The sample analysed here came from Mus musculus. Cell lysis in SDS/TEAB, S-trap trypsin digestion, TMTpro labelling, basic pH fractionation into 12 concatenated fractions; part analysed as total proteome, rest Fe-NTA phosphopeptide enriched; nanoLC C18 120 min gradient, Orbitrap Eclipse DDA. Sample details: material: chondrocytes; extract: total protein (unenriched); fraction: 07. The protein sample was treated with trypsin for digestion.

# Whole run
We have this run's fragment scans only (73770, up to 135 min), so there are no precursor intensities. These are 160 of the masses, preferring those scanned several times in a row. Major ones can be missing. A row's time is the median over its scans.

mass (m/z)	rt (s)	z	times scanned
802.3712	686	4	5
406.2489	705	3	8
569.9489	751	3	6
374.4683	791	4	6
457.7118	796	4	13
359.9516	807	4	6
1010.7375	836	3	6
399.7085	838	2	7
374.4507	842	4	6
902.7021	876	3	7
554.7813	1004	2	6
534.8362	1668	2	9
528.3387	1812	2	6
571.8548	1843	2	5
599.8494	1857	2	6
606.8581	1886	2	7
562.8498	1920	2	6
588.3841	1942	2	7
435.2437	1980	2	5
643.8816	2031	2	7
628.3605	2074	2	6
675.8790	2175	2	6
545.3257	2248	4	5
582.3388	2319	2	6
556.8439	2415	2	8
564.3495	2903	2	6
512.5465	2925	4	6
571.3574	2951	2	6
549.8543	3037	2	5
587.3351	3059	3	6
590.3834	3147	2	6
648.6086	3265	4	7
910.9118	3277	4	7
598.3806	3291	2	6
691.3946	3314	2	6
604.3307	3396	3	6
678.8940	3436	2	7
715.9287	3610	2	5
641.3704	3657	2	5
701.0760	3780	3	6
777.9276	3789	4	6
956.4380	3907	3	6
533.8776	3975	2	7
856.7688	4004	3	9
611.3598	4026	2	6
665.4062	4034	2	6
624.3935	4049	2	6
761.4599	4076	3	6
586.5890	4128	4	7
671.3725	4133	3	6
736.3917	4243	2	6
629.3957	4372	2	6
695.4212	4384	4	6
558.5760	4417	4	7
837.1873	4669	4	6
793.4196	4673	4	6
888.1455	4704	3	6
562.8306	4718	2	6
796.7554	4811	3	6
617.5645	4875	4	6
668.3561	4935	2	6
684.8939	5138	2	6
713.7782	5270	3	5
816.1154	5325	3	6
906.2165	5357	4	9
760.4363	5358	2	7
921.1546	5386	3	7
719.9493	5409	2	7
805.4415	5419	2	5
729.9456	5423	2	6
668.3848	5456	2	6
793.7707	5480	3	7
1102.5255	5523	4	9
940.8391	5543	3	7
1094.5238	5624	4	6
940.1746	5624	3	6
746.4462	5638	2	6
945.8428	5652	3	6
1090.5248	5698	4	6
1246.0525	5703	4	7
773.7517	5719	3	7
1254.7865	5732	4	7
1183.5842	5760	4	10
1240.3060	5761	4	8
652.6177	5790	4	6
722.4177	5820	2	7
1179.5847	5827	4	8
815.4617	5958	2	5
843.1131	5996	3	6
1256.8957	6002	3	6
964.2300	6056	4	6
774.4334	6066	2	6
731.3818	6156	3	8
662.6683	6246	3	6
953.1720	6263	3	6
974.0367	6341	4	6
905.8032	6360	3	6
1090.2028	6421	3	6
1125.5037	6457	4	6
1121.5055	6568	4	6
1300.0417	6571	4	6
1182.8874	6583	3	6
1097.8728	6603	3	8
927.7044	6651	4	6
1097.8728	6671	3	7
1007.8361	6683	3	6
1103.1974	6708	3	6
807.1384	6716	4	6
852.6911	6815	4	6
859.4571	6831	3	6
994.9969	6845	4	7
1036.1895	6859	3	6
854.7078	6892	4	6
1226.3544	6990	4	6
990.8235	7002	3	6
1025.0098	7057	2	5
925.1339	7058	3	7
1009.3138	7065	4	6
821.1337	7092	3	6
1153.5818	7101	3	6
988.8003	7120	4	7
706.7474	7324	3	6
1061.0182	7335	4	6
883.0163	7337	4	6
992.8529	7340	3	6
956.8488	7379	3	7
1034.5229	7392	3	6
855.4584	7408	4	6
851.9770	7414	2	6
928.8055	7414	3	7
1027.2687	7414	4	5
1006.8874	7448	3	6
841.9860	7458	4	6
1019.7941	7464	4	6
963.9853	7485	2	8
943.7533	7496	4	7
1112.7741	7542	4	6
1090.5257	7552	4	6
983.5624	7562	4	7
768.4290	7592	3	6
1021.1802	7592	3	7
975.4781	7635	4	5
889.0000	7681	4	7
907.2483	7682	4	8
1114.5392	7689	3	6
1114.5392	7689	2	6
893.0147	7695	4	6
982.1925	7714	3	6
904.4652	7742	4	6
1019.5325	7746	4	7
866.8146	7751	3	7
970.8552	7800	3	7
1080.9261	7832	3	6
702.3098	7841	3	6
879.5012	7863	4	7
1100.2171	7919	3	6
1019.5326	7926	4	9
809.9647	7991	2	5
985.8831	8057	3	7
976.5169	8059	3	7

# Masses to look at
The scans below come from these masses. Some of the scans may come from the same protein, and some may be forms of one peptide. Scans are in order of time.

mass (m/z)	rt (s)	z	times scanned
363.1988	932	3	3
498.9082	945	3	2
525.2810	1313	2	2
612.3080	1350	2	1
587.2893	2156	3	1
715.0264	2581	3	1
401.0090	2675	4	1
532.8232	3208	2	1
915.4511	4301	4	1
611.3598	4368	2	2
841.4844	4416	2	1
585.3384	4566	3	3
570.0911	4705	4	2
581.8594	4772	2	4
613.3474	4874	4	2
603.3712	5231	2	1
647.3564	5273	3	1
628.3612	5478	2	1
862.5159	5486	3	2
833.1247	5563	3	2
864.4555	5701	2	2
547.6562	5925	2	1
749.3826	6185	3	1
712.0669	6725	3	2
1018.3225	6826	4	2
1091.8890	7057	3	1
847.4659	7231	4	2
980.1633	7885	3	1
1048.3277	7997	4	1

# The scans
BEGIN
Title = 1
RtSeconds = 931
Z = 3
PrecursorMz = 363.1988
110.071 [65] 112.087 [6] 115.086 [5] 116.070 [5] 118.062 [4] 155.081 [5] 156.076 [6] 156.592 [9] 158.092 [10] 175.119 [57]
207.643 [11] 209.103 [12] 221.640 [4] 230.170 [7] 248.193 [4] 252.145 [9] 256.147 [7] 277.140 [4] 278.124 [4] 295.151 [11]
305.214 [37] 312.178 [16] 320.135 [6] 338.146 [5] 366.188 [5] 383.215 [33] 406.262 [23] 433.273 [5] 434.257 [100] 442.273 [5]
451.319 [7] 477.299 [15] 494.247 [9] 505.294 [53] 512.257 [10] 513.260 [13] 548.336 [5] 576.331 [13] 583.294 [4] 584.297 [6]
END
Fragment ions: 175.119 y1, 312.178 y2, 156.592 y2²⁺, 383.215 y3, 512.257 y4, 583.294 y5, 434.257 b1, 505.294 b2, 576.331 b3, 158.092 y1-NH3, 295.151 y2-NH3, 366.188 y3-NH3, 494.247 y4-H2O, 406.262 a1, 477.299 a2, 548.336 a3, 209.103 int. AH, 320.135 int. EAH-H2O, 338.146 int. EAH, 110.071 H immonium, 112.087 R-NH3 immonium, 305.214 tag ion
Best candidate: (+304.21)-EAAEAHR
Reliability: 0.99

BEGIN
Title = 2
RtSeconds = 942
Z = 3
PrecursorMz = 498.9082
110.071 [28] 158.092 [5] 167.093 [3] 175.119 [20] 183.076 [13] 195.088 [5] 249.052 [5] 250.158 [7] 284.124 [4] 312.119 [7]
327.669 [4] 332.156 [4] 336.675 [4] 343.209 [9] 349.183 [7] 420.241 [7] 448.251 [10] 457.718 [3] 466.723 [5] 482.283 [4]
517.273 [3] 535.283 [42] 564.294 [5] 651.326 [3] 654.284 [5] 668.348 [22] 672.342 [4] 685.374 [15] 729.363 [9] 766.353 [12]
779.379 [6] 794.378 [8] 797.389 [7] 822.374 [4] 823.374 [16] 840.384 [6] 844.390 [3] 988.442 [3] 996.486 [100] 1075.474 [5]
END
Fragment ions: 175.119 y1, 349.183 y3, 448.251 y4, 535.283 y5, 672.342 y6, 336.675 y6²⁺, 729.363 y7, 844.390 y8, 988.442 y10, 1075.474 y11, 420.241 b1, 564.294 b3, 651.326 b4, 766.353 b5, 823.374 b6, 158.092 y1-NH3, 332.156 y3-NH3, 517.273 y5-H2O, 327.669 y6-H2O²⁺, 167.093 int. GH-CO, 195.088 int. GH, 110.071 H immonium
Best candidate: (+304.21)-DSGSDGHSVSSR
Reliability: 0.99

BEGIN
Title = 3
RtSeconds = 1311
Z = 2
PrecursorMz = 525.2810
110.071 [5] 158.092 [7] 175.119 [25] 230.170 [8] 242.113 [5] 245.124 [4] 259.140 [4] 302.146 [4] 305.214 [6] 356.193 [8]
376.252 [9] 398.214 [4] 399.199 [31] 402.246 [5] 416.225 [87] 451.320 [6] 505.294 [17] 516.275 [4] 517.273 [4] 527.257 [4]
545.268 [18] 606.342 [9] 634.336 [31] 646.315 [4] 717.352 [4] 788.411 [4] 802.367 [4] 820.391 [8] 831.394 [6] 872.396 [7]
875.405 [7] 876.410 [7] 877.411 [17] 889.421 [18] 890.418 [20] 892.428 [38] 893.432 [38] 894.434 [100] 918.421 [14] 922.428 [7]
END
Fragment ions: 175.119 y1, 416.225 y4, 545.268 y5, 376.252 b1, 505.294 b2, 634.336 b3, 788.411 b5, 158.092 y1-NH3, 245.124 y2-NH3, 302.146 y3-NH3, 398.214 y4-H2O, 399.199 y4-NH3, 527.257 y5-H2O, 606.342 a3, 516.275 parent-H2O²⁺, 242.113 int. PGS, 305.214 tag ion
Best candidate: (+304.21)-AEEPGSR
Reliability: 0.98

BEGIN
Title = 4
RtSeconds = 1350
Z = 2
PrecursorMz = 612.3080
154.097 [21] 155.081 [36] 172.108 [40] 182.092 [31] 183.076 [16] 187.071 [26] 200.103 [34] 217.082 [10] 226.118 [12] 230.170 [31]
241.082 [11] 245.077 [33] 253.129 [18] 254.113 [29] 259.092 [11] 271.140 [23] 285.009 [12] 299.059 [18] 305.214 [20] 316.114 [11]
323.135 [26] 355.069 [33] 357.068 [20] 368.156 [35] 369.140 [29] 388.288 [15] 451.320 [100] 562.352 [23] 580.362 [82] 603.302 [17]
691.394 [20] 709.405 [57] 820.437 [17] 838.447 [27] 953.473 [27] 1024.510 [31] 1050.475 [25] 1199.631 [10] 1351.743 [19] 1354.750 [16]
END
Fragment ions: 451.320 y1, 580.362 y2, 709.405 y3, 838.447 y4, 953.473 y5, 1024.510 y6, 200.103 b2, 271.140 b3, 562.352 y2-H2O, 691.394 y3-H2O, 820.437 y4-H2O, 182.092 b2-H2O, 183.076 b2-NH3, 253.129 b3-H2O, 254.113 b3-NH3, 368.156 b4-H2O, 369.140 b4-NH3, 172.108 a2, 603.302 parent-H2O²⁺, 187.071 int. AD, 217.082 int. DE-CO, 241.082 int. EE-H2O, 245.077 int. DE, 259.092 int. EE, 316.114 int. ADE, 305.214 tag ion
Best candidate: QAADEEEK(+304.21)
Reliability: 0.99

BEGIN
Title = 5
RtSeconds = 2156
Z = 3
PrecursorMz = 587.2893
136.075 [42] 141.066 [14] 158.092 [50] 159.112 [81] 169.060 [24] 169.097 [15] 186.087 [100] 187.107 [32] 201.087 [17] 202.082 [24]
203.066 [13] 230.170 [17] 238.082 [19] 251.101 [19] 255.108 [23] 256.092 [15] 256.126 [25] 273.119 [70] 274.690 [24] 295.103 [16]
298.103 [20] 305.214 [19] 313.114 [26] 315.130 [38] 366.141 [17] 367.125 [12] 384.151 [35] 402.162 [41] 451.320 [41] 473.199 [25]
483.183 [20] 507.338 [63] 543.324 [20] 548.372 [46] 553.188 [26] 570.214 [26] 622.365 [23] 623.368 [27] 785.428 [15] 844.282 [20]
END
Fragment ions: 451.320 y1, 548.372 y2, 274.690 y2²⁺, 844.282 b7, 305.214 tag ion
Best candidate: C(+57.02)NC(+57.02)QSHGIPASPK(+304.21)
Reliability: 0.50
Other contenders: anything else (confidence 0.50)

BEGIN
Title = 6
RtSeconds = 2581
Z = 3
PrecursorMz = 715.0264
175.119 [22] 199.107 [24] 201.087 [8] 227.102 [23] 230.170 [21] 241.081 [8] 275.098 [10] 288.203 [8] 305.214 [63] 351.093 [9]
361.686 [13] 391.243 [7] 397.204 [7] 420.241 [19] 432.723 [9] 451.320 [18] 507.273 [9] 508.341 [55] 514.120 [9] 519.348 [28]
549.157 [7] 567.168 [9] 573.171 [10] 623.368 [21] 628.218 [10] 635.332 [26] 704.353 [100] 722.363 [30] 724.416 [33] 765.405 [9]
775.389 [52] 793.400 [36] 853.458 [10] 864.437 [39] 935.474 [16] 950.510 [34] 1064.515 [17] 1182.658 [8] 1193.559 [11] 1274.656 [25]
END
Fragment ions: 451.320 y1, 508.341 y2, 623.368 y3, 724.416 y4, 853.458 y5, 950.510 y6, 420.241 b1, 507.273 b2, 635.332 b3, 722.363 b4, 793.400 b5, 864.437 b6, 935.474 b7, 1064.515 b8, 1193.559 b9, 704.353 b4-H2O, 775.389 b5-H2O, 765.405 a5, 199.107 int. EP-CO, 201.087 int. AE, 227.102 int. EP, 305.214 tag ion
Best candidate: (+304.21)-DSQSAAAEEPETDGK(+304.21)
Reliability: 0.99

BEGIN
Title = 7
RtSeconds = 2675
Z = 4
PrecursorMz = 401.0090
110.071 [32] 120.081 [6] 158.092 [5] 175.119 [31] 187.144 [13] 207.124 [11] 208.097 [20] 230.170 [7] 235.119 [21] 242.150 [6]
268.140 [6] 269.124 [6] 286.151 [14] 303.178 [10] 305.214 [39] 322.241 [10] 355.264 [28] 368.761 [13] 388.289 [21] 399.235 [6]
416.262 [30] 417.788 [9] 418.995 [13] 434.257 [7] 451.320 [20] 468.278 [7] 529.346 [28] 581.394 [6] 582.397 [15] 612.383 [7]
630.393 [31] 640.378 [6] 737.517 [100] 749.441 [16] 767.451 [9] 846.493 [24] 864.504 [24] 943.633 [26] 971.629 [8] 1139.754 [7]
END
Fragment ions: 175.119 y1, 303.178 y2, 416.262 y3, 529.346 y4, 630.393 y5, 767.451 y6, 864.504 y7, 737.517 b1, 417.788 b2²⁺, 971.629 b3, 158.092 y1-NH3, 286.151 y2-NH3, 399.235 y3-NH3, 612.383 y5-H2O, 749.441 y6-H2O, 846.493 y7-H2O, 943.633 a3, 207.124 int. PH-CO, 235.119 int. PH, 242.150 int. LQ, 110.071 H immonium, 305.214 tag ion
Best candidate: (+304.21)-K(+304.21)PHTLLQR
Reliability: 0.99

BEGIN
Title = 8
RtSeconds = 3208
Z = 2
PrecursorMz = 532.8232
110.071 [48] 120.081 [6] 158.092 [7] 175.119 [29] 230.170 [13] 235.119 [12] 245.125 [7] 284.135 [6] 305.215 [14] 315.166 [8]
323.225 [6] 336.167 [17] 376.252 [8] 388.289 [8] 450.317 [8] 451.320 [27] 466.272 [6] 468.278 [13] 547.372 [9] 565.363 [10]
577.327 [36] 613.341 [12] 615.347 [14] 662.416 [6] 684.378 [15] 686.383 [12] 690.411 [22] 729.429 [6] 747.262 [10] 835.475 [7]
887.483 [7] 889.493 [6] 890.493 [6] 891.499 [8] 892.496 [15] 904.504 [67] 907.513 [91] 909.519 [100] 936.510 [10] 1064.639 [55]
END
Fragment ions: 175.119 y1, 376.252 b1, 577.327 b3, 690.411 b4, 158.092 y1-NH3, 245.125 y2-NH3, 662.416 a4, 1064.639 parent, 305.215 tag ion
Best candidate: (+304.21)-ASNLLSR
Reliability: 0.90

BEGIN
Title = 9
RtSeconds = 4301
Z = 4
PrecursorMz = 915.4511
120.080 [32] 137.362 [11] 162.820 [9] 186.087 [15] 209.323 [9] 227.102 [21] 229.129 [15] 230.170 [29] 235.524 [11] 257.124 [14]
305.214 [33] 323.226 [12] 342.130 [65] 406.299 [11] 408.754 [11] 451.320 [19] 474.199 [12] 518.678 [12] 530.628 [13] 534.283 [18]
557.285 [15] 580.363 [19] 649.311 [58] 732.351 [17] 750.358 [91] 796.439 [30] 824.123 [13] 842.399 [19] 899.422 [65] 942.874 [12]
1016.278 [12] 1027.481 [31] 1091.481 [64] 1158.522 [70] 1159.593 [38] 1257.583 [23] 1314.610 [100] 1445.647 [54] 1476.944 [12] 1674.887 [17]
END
Fragment ions: 451.320 y1, 580.363 y2, 796.439 y4, 1159.593 y7, 534.283 b2, 649.311 b3, 750.358 b4, 1091.481 b7, 732.351 b4-H2O, 342.130 int. PED, 120.080 F immonium, 305.214 tag ion
Best candidate: (+304.21)-NDDTPEDFLTDQQDEK(+304.21)PEHSEEK(+304.21)
Reliability: 0.90

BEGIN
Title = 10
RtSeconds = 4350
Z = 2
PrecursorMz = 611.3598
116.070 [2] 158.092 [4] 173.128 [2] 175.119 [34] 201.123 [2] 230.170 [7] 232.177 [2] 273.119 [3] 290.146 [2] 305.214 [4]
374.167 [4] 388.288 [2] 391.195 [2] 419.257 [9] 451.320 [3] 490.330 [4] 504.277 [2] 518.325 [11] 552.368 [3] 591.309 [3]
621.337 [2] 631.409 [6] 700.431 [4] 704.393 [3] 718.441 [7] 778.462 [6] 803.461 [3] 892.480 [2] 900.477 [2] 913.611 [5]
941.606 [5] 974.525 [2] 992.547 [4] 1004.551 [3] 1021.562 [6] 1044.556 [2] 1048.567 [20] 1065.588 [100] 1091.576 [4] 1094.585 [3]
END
Fragment ions: 175.119 y1, 290.146 y2, 391.195 y3, 504.277 y4, 591.309 y5, 704.393 y6, 803.461 y7, 419.257 b1, 518.325 b2, 631.409 b3, 718.441 b4, 158.092 y1-NH3, 273.119 y2-NH3, 374.167 y3-NH3, 700.431 b4-H2O, 490.330 a2, 305.214 tag ion
Best candidate: (+304.21)-NVLSLTDR
Reliability: 0.99

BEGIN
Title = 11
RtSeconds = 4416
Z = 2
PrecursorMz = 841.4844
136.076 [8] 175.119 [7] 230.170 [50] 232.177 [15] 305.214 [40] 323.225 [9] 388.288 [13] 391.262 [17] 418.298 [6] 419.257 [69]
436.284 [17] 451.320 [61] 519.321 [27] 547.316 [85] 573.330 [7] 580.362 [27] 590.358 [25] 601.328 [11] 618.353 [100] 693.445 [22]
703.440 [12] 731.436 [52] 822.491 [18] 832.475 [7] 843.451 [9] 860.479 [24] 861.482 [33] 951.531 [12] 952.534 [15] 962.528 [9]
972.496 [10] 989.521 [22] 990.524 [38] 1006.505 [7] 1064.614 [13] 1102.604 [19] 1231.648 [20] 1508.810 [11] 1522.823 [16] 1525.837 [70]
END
Fragment ions: 451.320 y1, 580.362 y2, 693.445 y3, 822.491 y4, 951.531 y5, 1064.614 y6, 419.257 b1, 547.316 b2, 618.353 b3, 731.436 b4, 860.479 b5, 989.521 b6, 1102.604 b7, 1231.648 b8, 601.328 b3-NH3, 843.451 b5-NH3, 972.496 b6-NH3, 391.262 a1, 519.321 a2, 590.358 a3, 703.440 a4, 832.475 parent-H2O²⁺, 305.214 tag ion
Best candidate: (+304.21)-NQAIEELEK(+304.21)
Reliability: 0.99

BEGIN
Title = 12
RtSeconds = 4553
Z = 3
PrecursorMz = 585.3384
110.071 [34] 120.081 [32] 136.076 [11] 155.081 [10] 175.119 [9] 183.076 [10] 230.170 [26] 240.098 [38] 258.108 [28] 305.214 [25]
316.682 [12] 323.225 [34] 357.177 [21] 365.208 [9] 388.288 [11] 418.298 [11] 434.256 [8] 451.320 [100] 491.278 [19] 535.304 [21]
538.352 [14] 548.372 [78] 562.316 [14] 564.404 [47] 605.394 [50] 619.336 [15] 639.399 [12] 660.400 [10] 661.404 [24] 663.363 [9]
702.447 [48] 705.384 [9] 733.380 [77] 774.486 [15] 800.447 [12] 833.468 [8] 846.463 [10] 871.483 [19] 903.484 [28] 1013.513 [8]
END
Fragment ions: 451.320 y1, 538.352 y2, 639.399 y3, 434.256 b1, 535.304 b2, 800.447 b5, 871.483 b6, 305.214 tag ion
Best candidate: (+304.21)-ETPPAALMTSK(+304.21)
Reliability: 0.99

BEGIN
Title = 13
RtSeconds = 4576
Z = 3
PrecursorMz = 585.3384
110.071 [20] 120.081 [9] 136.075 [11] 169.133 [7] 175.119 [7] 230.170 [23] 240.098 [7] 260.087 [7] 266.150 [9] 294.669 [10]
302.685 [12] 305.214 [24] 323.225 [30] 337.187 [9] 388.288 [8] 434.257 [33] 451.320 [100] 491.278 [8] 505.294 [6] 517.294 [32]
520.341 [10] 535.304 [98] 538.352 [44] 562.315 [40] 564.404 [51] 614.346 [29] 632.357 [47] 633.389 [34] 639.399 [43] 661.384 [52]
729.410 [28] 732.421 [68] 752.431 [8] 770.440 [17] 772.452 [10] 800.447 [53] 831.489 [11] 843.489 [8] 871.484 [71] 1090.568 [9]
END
Same precursor as scan 12 and at about the same time. The peaks in common include that scan's b1, b2, b5, b6, y1, y2 and y3.
Fragment ions: 451.320 y1, 538.352 y2, 639.399 y3, 770.440 y4, 434.257 b1, 535.304 b2, 632.357 b3, 729.410 b4, 800.447 b5, 871.484 b6, 520.341 y2-H2O, 752.431 y4-H2O, 517.294 b2-H2O, 614.346 b3-H2O, 772.452 a5, 843.489 a6, 266.150 int. PPA, 337.187 int. PPAA, 305.214 tag ion
Best candidate: (+304.21)-ETPPAALMTSK(+304.21)
Reliability: 0.99

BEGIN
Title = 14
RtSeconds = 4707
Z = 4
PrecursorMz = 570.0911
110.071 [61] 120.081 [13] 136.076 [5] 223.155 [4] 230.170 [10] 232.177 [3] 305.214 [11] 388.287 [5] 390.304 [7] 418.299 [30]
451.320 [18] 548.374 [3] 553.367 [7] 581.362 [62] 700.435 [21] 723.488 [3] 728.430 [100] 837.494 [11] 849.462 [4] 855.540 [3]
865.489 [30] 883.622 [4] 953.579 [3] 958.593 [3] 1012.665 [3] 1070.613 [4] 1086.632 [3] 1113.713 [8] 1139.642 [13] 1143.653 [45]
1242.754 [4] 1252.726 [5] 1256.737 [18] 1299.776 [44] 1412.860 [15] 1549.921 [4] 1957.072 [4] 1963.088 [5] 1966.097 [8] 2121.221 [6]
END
Fragment ions: 451.320 y1, 883.622 y2, 1012.665 y3, 1113.713 y4, 1242.754 y5, 1299.776 y6, 1412.860 y7, 1549.921 y8, 418.299 b1, 581.362 b2, 728.430 b3, 865.489 b4, 390.304 a1, 553.367 a2, 700.435 a3, 837.494 a4, 110.071 H immonium, 120.081 F immonium, 136.076 Y immonium, 305.214 tag ion
Best candidate: (+304.21)-LYFHIGETEK(+304.21)K(+304.21)
Reliability: 0.99

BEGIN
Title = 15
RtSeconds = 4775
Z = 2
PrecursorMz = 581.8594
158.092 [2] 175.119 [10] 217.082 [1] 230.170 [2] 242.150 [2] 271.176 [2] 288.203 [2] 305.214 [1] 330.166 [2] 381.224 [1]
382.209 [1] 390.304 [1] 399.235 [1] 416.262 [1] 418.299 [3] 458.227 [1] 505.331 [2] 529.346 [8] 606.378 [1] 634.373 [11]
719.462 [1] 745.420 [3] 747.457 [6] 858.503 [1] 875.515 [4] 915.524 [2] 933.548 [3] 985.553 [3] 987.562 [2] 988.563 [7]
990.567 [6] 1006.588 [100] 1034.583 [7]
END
Fragment ions: 175.119 y1, 288.203 y2, 416.262 y3, 529.346 y4, 745.420 y6, 418.299 b1, 505.331 b2, 634.373 b3, 747.457 b4, 875.515 b5, 158.092 y1-NH3, 271.176 y2-NH3, 399.235 y3-NH3, 390.304 a1, 606.378 a3, 719.462 a4, 330.166 int. SEL, 458.227 int. SELQ, 305.214 tag ion
Best candidate: (+304.21)-LSELQLR
Reliability: 0.99

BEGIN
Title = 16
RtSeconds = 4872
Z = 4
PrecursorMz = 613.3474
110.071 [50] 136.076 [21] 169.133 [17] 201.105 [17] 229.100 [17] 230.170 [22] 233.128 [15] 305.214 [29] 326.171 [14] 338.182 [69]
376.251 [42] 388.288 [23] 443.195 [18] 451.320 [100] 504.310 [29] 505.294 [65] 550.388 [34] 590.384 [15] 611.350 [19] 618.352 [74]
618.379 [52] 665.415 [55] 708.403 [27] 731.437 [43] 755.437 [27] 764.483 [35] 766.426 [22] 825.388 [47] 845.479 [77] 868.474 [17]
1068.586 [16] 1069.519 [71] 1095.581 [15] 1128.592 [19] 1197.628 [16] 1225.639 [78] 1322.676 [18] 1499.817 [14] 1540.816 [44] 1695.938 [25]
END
Fragment ions: 338.182 y2, 825.388 y6, 1499.817 y9, 1695.938 y11, 376.251 b1, 505.294 b2, 618.379 b3, 755.437 b4, 590.384 a3, 326.171 int. PVE, 110.071 H immonium, 136.076 Y immonium, 305.214 tag ion
Best candidate: (+304.21)-AELHPVELK(+304.21)PFQDYR
Reliability: 0.99

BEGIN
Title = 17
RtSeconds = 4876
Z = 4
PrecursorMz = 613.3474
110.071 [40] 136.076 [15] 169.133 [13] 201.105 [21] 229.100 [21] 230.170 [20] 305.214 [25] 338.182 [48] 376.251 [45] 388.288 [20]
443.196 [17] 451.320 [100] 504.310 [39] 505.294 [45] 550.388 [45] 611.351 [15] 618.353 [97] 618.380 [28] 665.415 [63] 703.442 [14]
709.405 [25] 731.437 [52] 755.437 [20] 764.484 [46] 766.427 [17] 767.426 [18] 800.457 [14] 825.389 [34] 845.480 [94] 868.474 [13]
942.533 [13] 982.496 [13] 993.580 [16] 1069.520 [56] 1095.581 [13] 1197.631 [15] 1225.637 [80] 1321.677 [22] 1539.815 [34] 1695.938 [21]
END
Same precursor as scan 16 and at about the same time. The peaks in common include scan 16's b1, b2, b3, b4, y2, y6 and y11.
Fragment ions: 338.182 y2, 825.389 y6, 1695.938 y11, 376.251 b1, 505.294 b2, 618.380 b3, 755.437 b4, 110.071 H immonium, 136.076 Y immonium, 305.214 tag ion
Best candidate: (+304.21)-AELHPVELK(+304.21)PFQDYR
Reliability: 0.90

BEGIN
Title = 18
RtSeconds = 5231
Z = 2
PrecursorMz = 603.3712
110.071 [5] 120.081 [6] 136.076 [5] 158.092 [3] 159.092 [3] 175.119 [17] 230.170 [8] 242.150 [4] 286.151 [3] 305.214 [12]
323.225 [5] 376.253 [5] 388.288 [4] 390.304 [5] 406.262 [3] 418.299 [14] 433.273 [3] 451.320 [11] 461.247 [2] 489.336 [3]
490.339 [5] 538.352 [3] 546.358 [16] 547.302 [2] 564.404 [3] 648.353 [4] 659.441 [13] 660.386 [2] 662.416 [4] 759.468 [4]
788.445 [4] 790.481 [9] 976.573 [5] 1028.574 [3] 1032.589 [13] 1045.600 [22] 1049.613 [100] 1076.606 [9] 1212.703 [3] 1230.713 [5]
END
Fragment ions: 175.119 y1, 547.302 y4, 660.386 y5, 788.445 y6, 418.299 b1, 546.358 b2, 659.441 b3, 790.481 b4, 158.092 y1-NH3, 286.151 y2-NH3, 390.304 a1, 305.214 tag ion
Best candidate: (+304.21)-LQIMLQR
Reliability: 0.98

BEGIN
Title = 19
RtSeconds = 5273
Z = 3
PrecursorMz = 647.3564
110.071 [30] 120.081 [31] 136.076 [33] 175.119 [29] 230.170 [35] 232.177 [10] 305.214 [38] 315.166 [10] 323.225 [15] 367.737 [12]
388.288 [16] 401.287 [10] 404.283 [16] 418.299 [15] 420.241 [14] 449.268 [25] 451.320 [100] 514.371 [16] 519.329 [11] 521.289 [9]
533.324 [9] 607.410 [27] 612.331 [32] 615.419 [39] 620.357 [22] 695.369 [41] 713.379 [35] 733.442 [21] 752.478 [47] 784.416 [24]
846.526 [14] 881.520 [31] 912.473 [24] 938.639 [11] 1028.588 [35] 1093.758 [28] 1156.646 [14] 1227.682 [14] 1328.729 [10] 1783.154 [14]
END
Fragment ions: 175.119 y1, 401.287 y3, 514.371 y4, 615.419 y5, 752.478 y6, 881.520 y7, 1028.588 y8, 1156.646 y9, 1227.682 y10, 1328.729 y11, 449.268 b2, 612.331 b3, 713.379 b4, 784.416 b5, 912.473 b6, 367.737 y6-H2O²⁺, 695.369 b4-H2O, 110.071 H immonium, 120.081 F immonium, 136.076 Y immonium, 305.214 tag ion
Best candidate: (+304.21)-GSYTAQFEHTILLR
Reliability: 0.99

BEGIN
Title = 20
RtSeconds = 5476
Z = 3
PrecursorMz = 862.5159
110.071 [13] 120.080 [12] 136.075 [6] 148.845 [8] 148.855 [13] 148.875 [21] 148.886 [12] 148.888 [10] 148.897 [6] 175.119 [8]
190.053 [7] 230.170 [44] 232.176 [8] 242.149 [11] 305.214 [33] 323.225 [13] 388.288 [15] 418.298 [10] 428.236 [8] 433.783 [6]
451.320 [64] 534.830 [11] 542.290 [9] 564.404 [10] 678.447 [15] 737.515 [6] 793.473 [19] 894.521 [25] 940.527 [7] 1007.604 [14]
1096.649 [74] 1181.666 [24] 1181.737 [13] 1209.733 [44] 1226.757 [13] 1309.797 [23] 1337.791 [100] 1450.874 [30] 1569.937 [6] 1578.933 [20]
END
Fragment ions: 451.320 y1, 564.404 y2, 678.447 y3, 793.473 y4, 894.521 y5, 1007.604 y6, 737.515 b1, 433.783 b2²⁺, 1096.649 b4, 1209.733 b5, 1337.791 b6, 1450.874 b7, 1578.933 b8, 1181.737 a5, 1309.797 a6, 242.149 int. LQ, 305.214 tag ion
Best candidate: (+304.21)-K(+304.21)ETELQLQLTDNLK(+304.21)
Reliability: 0.99

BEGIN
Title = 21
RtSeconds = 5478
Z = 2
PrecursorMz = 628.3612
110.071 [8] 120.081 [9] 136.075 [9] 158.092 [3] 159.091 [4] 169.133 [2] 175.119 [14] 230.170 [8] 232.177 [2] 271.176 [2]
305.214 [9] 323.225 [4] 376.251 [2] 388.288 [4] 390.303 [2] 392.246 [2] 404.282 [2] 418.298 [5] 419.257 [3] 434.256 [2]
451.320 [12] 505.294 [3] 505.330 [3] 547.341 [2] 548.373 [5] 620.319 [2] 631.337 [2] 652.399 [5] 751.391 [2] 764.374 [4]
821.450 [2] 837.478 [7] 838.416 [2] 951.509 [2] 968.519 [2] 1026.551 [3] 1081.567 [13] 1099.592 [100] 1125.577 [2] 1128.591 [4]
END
Fragment ions: 175.119 y1, 751.391 y7, 392.246 b1, 505.330 b2, 652.399 b3, 837.478 b6, 968.519 b7, 158.092 y1-NH3, 271.176 y2-NH3, 120.081 F immonium, 305.214 tag ion
Best candidate: (+304.21)-SLFAGGMLR
Reliability: 0.99

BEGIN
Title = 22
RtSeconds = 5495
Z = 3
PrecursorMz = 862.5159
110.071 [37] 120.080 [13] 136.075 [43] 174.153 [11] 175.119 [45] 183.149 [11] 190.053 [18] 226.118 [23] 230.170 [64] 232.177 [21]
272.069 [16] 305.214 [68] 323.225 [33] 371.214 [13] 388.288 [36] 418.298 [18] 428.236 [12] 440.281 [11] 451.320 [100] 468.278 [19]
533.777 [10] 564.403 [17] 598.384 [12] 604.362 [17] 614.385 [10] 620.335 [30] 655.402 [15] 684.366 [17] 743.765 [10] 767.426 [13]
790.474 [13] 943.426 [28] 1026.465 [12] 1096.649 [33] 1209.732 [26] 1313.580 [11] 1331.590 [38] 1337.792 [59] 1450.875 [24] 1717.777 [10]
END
Same precursor as scan 20 and at about the same time. Shared peaks include scan 20's b4, b5, b6, b7, y1 and y2.
Fragment ions: 451.320 y1, 564.403 y2, 1096.649 b4, 1209.732 b5, 1337.792 b6, 1450.875 b7, 305.214 tag ion
Best candidate: (+304.21)-K(+304.21)ETELQLQLTDNLK(+304.21)
Reliability: 0.90

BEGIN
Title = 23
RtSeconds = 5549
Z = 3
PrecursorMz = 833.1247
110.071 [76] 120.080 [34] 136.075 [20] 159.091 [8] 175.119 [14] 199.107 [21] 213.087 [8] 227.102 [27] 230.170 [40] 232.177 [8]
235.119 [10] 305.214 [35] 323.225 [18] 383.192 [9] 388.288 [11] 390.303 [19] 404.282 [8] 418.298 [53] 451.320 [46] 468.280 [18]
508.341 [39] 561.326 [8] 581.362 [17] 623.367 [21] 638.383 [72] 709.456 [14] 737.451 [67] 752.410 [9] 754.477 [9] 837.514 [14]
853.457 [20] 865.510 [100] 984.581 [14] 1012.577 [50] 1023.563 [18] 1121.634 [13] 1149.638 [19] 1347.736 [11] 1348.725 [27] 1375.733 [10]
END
Fragment ions: 451.320 y1, 508.341 y2, 623.367 y3, 752.410 y4, 853.457 y5, 1023.563 y7, 1348.725 y10, 418.298 b1, 581.362 b2, 638.383 b3, 737.451 b4, 865.510 b5, 1012.577 b6, 1149.638 b7, 1375.733 b9, 390.303 a1, 709.456 a4, 837.514 a5, 984.581 a6, 1121.634 a7, 1347.736 a9, 199.107 int. PE-CO, 227.102 int. PE, 235.119 int. HP, 383.192 int. PEVG, 110.071 H immonium, 120.080 F immonium, 136.075 Y immonium, 305.214 tag ion
Best candidate: (+304.21)-LYGVQFHPEVGLTEN(+0.98)GK(+304.21)
Reliability: 0.99

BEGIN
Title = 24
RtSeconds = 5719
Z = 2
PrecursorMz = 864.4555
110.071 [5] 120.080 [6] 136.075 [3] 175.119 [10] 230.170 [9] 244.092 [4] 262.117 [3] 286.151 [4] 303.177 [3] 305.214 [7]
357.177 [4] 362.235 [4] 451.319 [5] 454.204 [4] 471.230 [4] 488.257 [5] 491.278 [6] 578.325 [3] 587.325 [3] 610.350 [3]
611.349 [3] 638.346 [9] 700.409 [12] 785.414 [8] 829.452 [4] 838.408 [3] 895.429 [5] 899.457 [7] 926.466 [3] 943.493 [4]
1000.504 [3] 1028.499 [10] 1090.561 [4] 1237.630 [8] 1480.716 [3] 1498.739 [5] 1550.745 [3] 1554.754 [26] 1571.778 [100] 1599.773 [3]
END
Fragment ions: 175.119 y1, 303.177 y2, 488.257 y4, 587.325 y5, 700.409 y6, 829.452 y7, 943.493 y8, 1090.561 y9, 1237.630 y10, 362.235 b1, 491.278 b2, 638.346 b3, 785.414 b4, 899.457 b5, 1028.499 b6, 286.151 y2-NH3, 471.230 y4-NH3, 926.466 y8-NH3, 610.350 a3, 1000.504 a6, 357.177 int. NEL, 120.080 F immonium, 305.214 tag ion
Best candidate: (+304.21)-GEFFNELVGQQR
Reliability: 0.99

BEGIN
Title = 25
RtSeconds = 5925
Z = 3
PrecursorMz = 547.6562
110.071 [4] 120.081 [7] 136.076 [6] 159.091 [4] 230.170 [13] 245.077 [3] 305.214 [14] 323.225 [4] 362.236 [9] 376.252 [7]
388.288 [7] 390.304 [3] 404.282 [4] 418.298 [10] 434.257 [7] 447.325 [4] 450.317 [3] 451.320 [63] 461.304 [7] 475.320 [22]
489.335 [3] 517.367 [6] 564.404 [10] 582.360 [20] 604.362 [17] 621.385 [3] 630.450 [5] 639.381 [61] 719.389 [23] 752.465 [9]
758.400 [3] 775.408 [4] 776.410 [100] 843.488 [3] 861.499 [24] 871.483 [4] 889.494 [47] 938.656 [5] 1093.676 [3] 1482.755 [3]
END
Fragment ions: 451.320 y1, 582.360 y2, 639.381 y3, 752.465 y4, 362.236 b1, 475.320 b2, 604.362 b3, 719.389 b4, 776.410 b5, 889.494 b6, 758.400 b5-H2O, 871.483 b6-H2O, 447.325 a2, 861.499 a6, 245.077 int. ED, 305.214 tag ion
Best candidate: (+304.21)-GLEDGLLGMK(+304.21)
Reliability: 0.99

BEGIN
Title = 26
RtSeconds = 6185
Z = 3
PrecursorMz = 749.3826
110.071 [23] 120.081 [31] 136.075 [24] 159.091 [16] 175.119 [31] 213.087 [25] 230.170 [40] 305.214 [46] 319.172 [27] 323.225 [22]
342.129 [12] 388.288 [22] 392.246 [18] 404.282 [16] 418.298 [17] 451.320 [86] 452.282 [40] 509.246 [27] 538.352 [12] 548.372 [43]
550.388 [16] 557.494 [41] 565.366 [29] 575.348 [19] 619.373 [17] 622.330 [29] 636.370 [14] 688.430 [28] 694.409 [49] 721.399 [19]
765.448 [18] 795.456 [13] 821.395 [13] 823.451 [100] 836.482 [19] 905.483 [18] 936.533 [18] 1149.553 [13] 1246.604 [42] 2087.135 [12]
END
Fragment ions: 175.119 y1, 509.246 y4, 622.330 y5, 721.399 y6, 452.282 b1, 565.366 b2, 694.409 b3, 823.451 b4, 936.533 b5, 905.483 y8-CH4SO, 1149.553 y10-CH4SO, 1246.604 y11-CH4SO, 795.456 a4, 342.129 int. PDE, 120.081 F immonium, 136.075 Y immonium, 305.214 tag ion
Best candidate: (+304.21)-FIEEIPDETM(+15.99)VIGNYR
Reliability: 0.90
Other contenders: (+304.21)-FIEEIP(+15.99)DETMVIGNYR (confidence 0.05)
These differ only in where the modification sits.

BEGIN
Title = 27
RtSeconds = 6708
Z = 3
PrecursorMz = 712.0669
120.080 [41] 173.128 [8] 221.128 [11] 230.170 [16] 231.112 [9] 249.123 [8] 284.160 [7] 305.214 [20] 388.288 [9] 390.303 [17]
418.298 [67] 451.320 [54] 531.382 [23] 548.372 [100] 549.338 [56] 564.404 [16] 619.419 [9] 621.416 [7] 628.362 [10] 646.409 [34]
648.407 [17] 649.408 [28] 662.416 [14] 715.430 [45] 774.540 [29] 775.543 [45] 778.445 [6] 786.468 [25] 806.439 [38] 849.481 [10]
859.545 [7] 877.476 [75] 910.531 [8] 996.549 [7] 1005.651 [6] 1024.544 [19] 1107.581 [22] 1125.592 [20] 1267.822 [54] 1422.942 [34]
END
Fragment ions: 451.320 y1, 548.372 y2, 662.416 y3, 910.531 y5, 418.298 b1, 531.382 b2, 646.409 b3, 806.439 b4, 877.476 b5, 1024.544 b6, 1125.592 b7, 1107.581 b7-H2O, 390.303 a1, 778.445 a4, 849.481 a5, 996.549 a6, 221.128 int. FT-CO, 231.112 int. FT-H2O, 249.123 int. FT, 120.080 F immonium, 305.214 tag ion
Best candidate: (+304.21)-IIDC(+57.02)AFTVTFNPK(+304.21)
Reliability: 0.99

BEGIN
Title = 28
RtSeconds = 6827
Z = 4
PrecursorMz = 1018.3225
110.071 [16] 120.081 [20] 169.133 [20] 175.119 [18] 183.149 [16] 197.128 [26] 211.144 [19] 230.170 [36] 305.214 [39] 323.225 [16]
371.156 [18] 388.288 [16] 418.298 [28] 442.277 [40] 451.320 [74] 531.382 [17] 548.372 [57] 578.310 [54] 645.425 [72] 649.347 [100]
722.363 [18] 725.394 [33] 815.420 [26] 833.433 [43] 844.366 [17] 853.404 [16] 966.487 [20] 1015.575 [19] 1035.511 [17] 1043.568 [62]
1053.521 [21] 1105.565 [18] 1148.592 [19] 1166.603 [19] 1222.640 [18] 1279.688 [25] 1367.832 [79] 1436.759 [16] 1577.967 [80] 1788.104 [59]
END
Fragment ions: 175.119 y1, 442.277 y4, 725.394 y7, 1367.832 y10, 1577.967 y12, 1788.104 y14, 578.310 b3, 649.347 b4, 833.433 b6, 1043.568 b8, 815.420 b6-H2O, 1015.575 a8, 169.133 int. PV-CO, 183.149 int. PI-CO, 197.128 int. PV, 211.144 int. PI, 371.156 int. PASD, 305.214 tag ion
Best candidate: (+304.21)-DSAAPSPIPASDSLSADPVVTPLPLPLK(+304.21)PGEPGLR
Reliability: 0.90

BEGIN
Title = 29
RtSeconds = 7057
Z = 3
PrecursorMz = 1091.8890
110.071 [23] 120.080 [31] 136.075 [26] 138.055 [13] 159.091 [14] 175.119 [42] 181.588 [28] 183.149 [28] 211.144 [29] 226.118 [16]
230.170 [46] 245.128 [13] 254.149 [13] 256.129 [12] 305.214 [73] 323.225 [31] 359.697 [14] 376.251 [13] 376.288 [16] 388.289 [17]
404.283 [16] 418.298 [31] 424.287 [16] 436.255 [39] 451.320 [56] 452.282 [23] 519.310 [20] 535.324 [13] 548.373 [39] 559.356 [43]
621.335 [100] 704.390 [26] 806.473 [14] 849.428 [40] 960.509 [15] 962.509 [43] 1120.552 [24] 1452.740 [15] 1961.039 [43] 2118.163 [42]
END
Fragment ions: 175.119 y1, 559.356 y5, 1120.552 y10, 436.255 b1, 621.335 b3, 849.428 b5, 962.509 b6, 305.214 tag ion
Best candidate: (+304.21)-MGQPMLPILPPQLDSNDSETEDATVLR with an M+2 precursor
Reliability: 0.90

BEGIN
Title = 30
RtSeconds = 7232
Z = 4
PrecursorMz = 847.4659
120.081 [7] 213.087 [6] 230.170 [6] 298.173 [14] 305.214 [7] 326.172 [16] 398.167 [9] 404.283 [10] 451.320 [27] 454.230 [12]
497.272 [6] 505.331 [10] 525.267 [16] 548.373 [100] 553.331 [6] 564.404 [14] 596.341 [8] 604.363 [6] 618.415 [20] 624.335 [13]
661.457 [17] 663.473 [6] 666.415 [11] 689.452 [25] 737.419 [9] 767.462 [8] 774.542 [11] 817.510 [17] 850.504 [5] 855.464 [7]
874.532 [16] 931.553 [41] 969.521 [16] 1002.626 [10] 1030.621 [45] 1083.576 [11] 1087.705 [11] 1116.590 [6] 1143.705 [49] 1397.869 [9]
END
Fragment ions: 451.320 y1, 564.404 y2, 663.473 y3, 1087.705 y7, 553.331 b2, 666.415 b3, 767.462 b4, 969.521 b6, 1116.590 b7, 120.081 F immonium, 305.214 tag ion
Best candidate: (+304.21)-TFITSDFM(+15.99)TGVPATPGNEIPVEVVLK(+304.21)
Reliability: 0.90

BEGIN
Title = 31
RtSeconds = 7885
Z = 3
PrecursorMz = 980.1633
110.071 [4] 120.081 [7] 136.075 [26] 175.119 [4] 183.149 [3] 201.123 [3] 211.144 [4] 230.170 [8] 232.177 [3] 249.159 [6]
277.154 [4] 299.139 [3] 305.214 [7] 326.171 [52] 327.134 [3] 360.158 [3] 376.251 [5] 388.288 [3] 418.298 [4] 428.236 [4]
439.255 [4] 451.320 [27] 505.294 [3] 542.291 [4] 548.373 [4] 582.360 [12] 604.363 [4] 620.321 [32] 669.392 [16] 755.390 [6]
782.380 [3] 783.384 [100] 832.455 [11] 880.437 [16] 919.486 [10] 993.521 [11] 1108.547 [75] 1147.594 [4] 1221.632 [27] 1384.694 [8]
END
Fragment ions: 451.320 y1, 582.360 y2, 669.392 y3, 832.455 y4, 919.486 y5, 1147.594 y7, 376.251 b1, 505.294 b2, 620.321 b3, 783.384 b4, 880.437 b5, 993.521 b6, 1108.547 b7, 1221.632 b8, 1384.694 b9, 755.390 a4, 183.149 int. PI-CO, 201.123 int. LS, 211.144 int. PI, 249.159 int. LY-CO, 277.154 int. LY, 299.139 int. YY-CO, 326.171 int. PID, 327.134 int. YY, 360.158 int. LMD, 439.255 int. PIDL, 136.075 Y immonium, 305.214 tag ion
Best candidate: (+304.21)-AEDYPIDLYYLMDLSYSMK(+304.21)
Reliability: 0.99

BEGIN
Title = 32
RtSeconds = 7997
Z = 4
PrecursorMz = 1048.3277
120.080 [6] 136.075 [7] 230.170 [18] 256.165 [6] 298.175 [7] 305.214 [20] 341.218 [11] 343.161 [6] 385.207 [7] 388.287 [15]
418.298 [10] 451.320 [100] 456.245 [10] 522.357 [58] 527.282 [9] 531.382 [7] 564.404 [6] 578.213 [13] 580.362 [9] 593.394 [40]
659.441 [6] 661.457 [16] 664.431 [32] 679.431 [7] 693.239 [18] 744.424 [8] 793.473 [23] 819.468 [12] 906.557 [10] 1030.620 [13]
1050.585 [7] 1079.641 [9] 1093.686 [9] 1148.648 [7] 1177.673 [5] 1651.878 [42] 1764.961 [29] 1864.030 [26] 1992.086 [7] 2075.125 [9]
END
Fragment ions: 451.320 y1, 564.404 y2, 1079.641 y7, 1093.686 b4, 1651.878 b9, 1764.961 b10, 1864.030 b11, 1992.086 b12, 2075.125 b13-H2O, 341.218 int. LVQ, 456.245 int. QDLV, 120.080 F immonium, 305.214 tag ion
Best candidate: (+304.21)-K(+304.21)LQN(+0.98)GEEQDLVQTLSC(+57.02)LSMIITPAFAELK(+304.21)
Reliability: 0.85
Other contenders: anything else (confidence 0.15)

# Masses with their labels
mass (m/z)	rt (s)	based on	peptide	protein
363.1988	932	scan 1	(+304.21)-EAAEAHR	Metap2
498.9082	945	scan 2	(+304.21)-DSGSDGHSVSSR	Fkbp15
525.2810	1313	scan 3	(+304.21)-AEEPGSR	Prrc2a
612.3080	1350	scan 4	QAADEEEK(+304.21)	Prrc2a
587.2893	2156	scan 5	C(+57.02)NC(+57.02)QSHGIPASPK(+304.21) (uncertain)	Itgb1, if the peptide is right
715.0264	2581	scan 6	(+304.21)-DSQSAAAEEPETDGK(+304.21)	Prrc2a
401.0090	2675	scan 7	(+304.21)-K(+304.21)PHTLLQR	Gmps
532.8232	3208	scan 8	(+304.21)-ASNLLSR	Prrc2a
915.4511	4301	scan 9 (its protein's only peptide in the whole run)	(+304.21)-NDDTPEDFLTDQQDEK(+304.21)PEHSEEK(+304.21)	Surf2 (rests on one peptide)
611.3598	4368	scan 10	(+304.21)-NVLSLTDR	Itgb1
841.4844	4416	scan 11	(+304.21)-NQAIEELEK(+304.21)	Stk26
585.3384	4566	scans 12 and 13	(+304.21)-ETPPAALMTSK(+304.21)	Prrc2a
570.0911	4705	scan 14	(+304.21)-LYFHIGETEK(+304.21)K(+304.21)	Tmed9
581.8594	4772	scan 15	(+304.21)-LSELQLR	Tmed9
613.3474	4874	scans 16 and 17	(+304.21)-AELHPVELK(+304.21)PFQDYR	Prrc2a
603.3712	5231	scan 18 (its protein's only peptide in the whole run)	(+304.21)-LQIMLQR	Pacs1 (or a close relative) (rests on one peptide)
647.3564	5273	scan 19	(+304.21)-GSYTAQFEHTILLR	Metap2
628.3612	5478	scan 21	(+304.21)-SLFAGGMLR	Tmed9
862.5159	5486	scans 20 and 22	(+304.21)-K(+304.21)ETELQLQLTDNLK(+304.21)	Fkbp15
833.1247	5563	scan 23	(+304.21)-LYGVQFHPEVGLTEN(+0.98)GK(+304.21)	Gmps
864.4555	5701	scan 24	(+304.21)-GEFFNELVGQQR	Itgb1
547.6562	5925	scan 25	(+304.21)-GLEDGLLGMK(+304.21)	Fkbp15
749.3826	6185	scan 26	(+304.21)-FIEEIPDETM(+15.99)VIGNYR (site uncertain)	Tmed9 (or a close relative)
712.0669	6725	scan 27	(+304.21)-IIDC(+57.02)AFTVTFNPK(+304.21)	Metap2
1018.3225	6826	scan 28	(+304.21)-DSAAPSPIPASDSLSADPVVTPLPLPLK(+304.21)PGEPGLR	Fkbp15
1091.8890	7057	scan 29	(+304.21)-MGQPMLPILPPQLDSNDSETEDATVLR with an M+2 precursor	Fkbp15
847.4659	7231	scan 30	(+304.21)-TFITSDFM(+15.99)TGVPATPGNEIPVEVVLK(+304.21)	Gmps
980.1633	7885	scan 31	(+304.21)-AEDYPIDLYYLMDLSYSMK(+304.21)	Itgb1
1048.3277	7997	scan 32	(+304.21)-K(+304.21)LQN(+0.98)GEEQDLVQTLSC(+57.02)LSMIITPAFAELK(+304.21)	Stk26

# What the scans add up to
- Scans 1, 19 and 27: 3 peptides of Methionine aminopeptidase 2 (Metap2, O08663). These scans cover residues 171-177, 260-272 and 452-465 of its 478 residues.
- Scans 2, 20, 22, 25, 28 and 29: 5 peptides of FK506-binding protein 15 (Fkbp15, Q6P9Q6). These scans cover residues 239-248, 293-339, 369-395 and 663-676 of its 1216 residues.
- Scans 3, 4, 6, 8, 12, 13, 16 and 17: 6 peptides of Protein PRRC2A (Prrc2a, Q7TSC1). These scans cover residues 158-164, 360-374, 812-819, 1335-1345, 2049-2063 and 2141-2147 of its 2158 residues.
- Scans 7, 23 and 30: 3 peptides of GMP synthase [glutamine-hydrolyzing] (Gmps, Q3THK7). These scans cover residues 184-200, 478-485 and 639-664 of its 693 residues.
- Scans 10, 24 and 31: 3 peptides of Integrin beta-1 (Itgb1, P09055). These scans cover residues 138-156 and 221-240 of its 798 residues. Scan 5 may belong here too.
- Scans 11 and 32: 2 peptides of Serine/threonine-protein kinase 26 (Stk26, Q99JT2). These scans cover residues 337-365 and 375-383 of its 416 residues.
- Scans 14, 15, 21 and 26: 4 peptides of Transmembrane emp24 domain-containing protein 9 (Tmed9, Q99KF1). These scans cover residues 38-48, 50-65, 130-138 and 161-167 of its 235 residues. 1 of the peptides could also come from a close relative.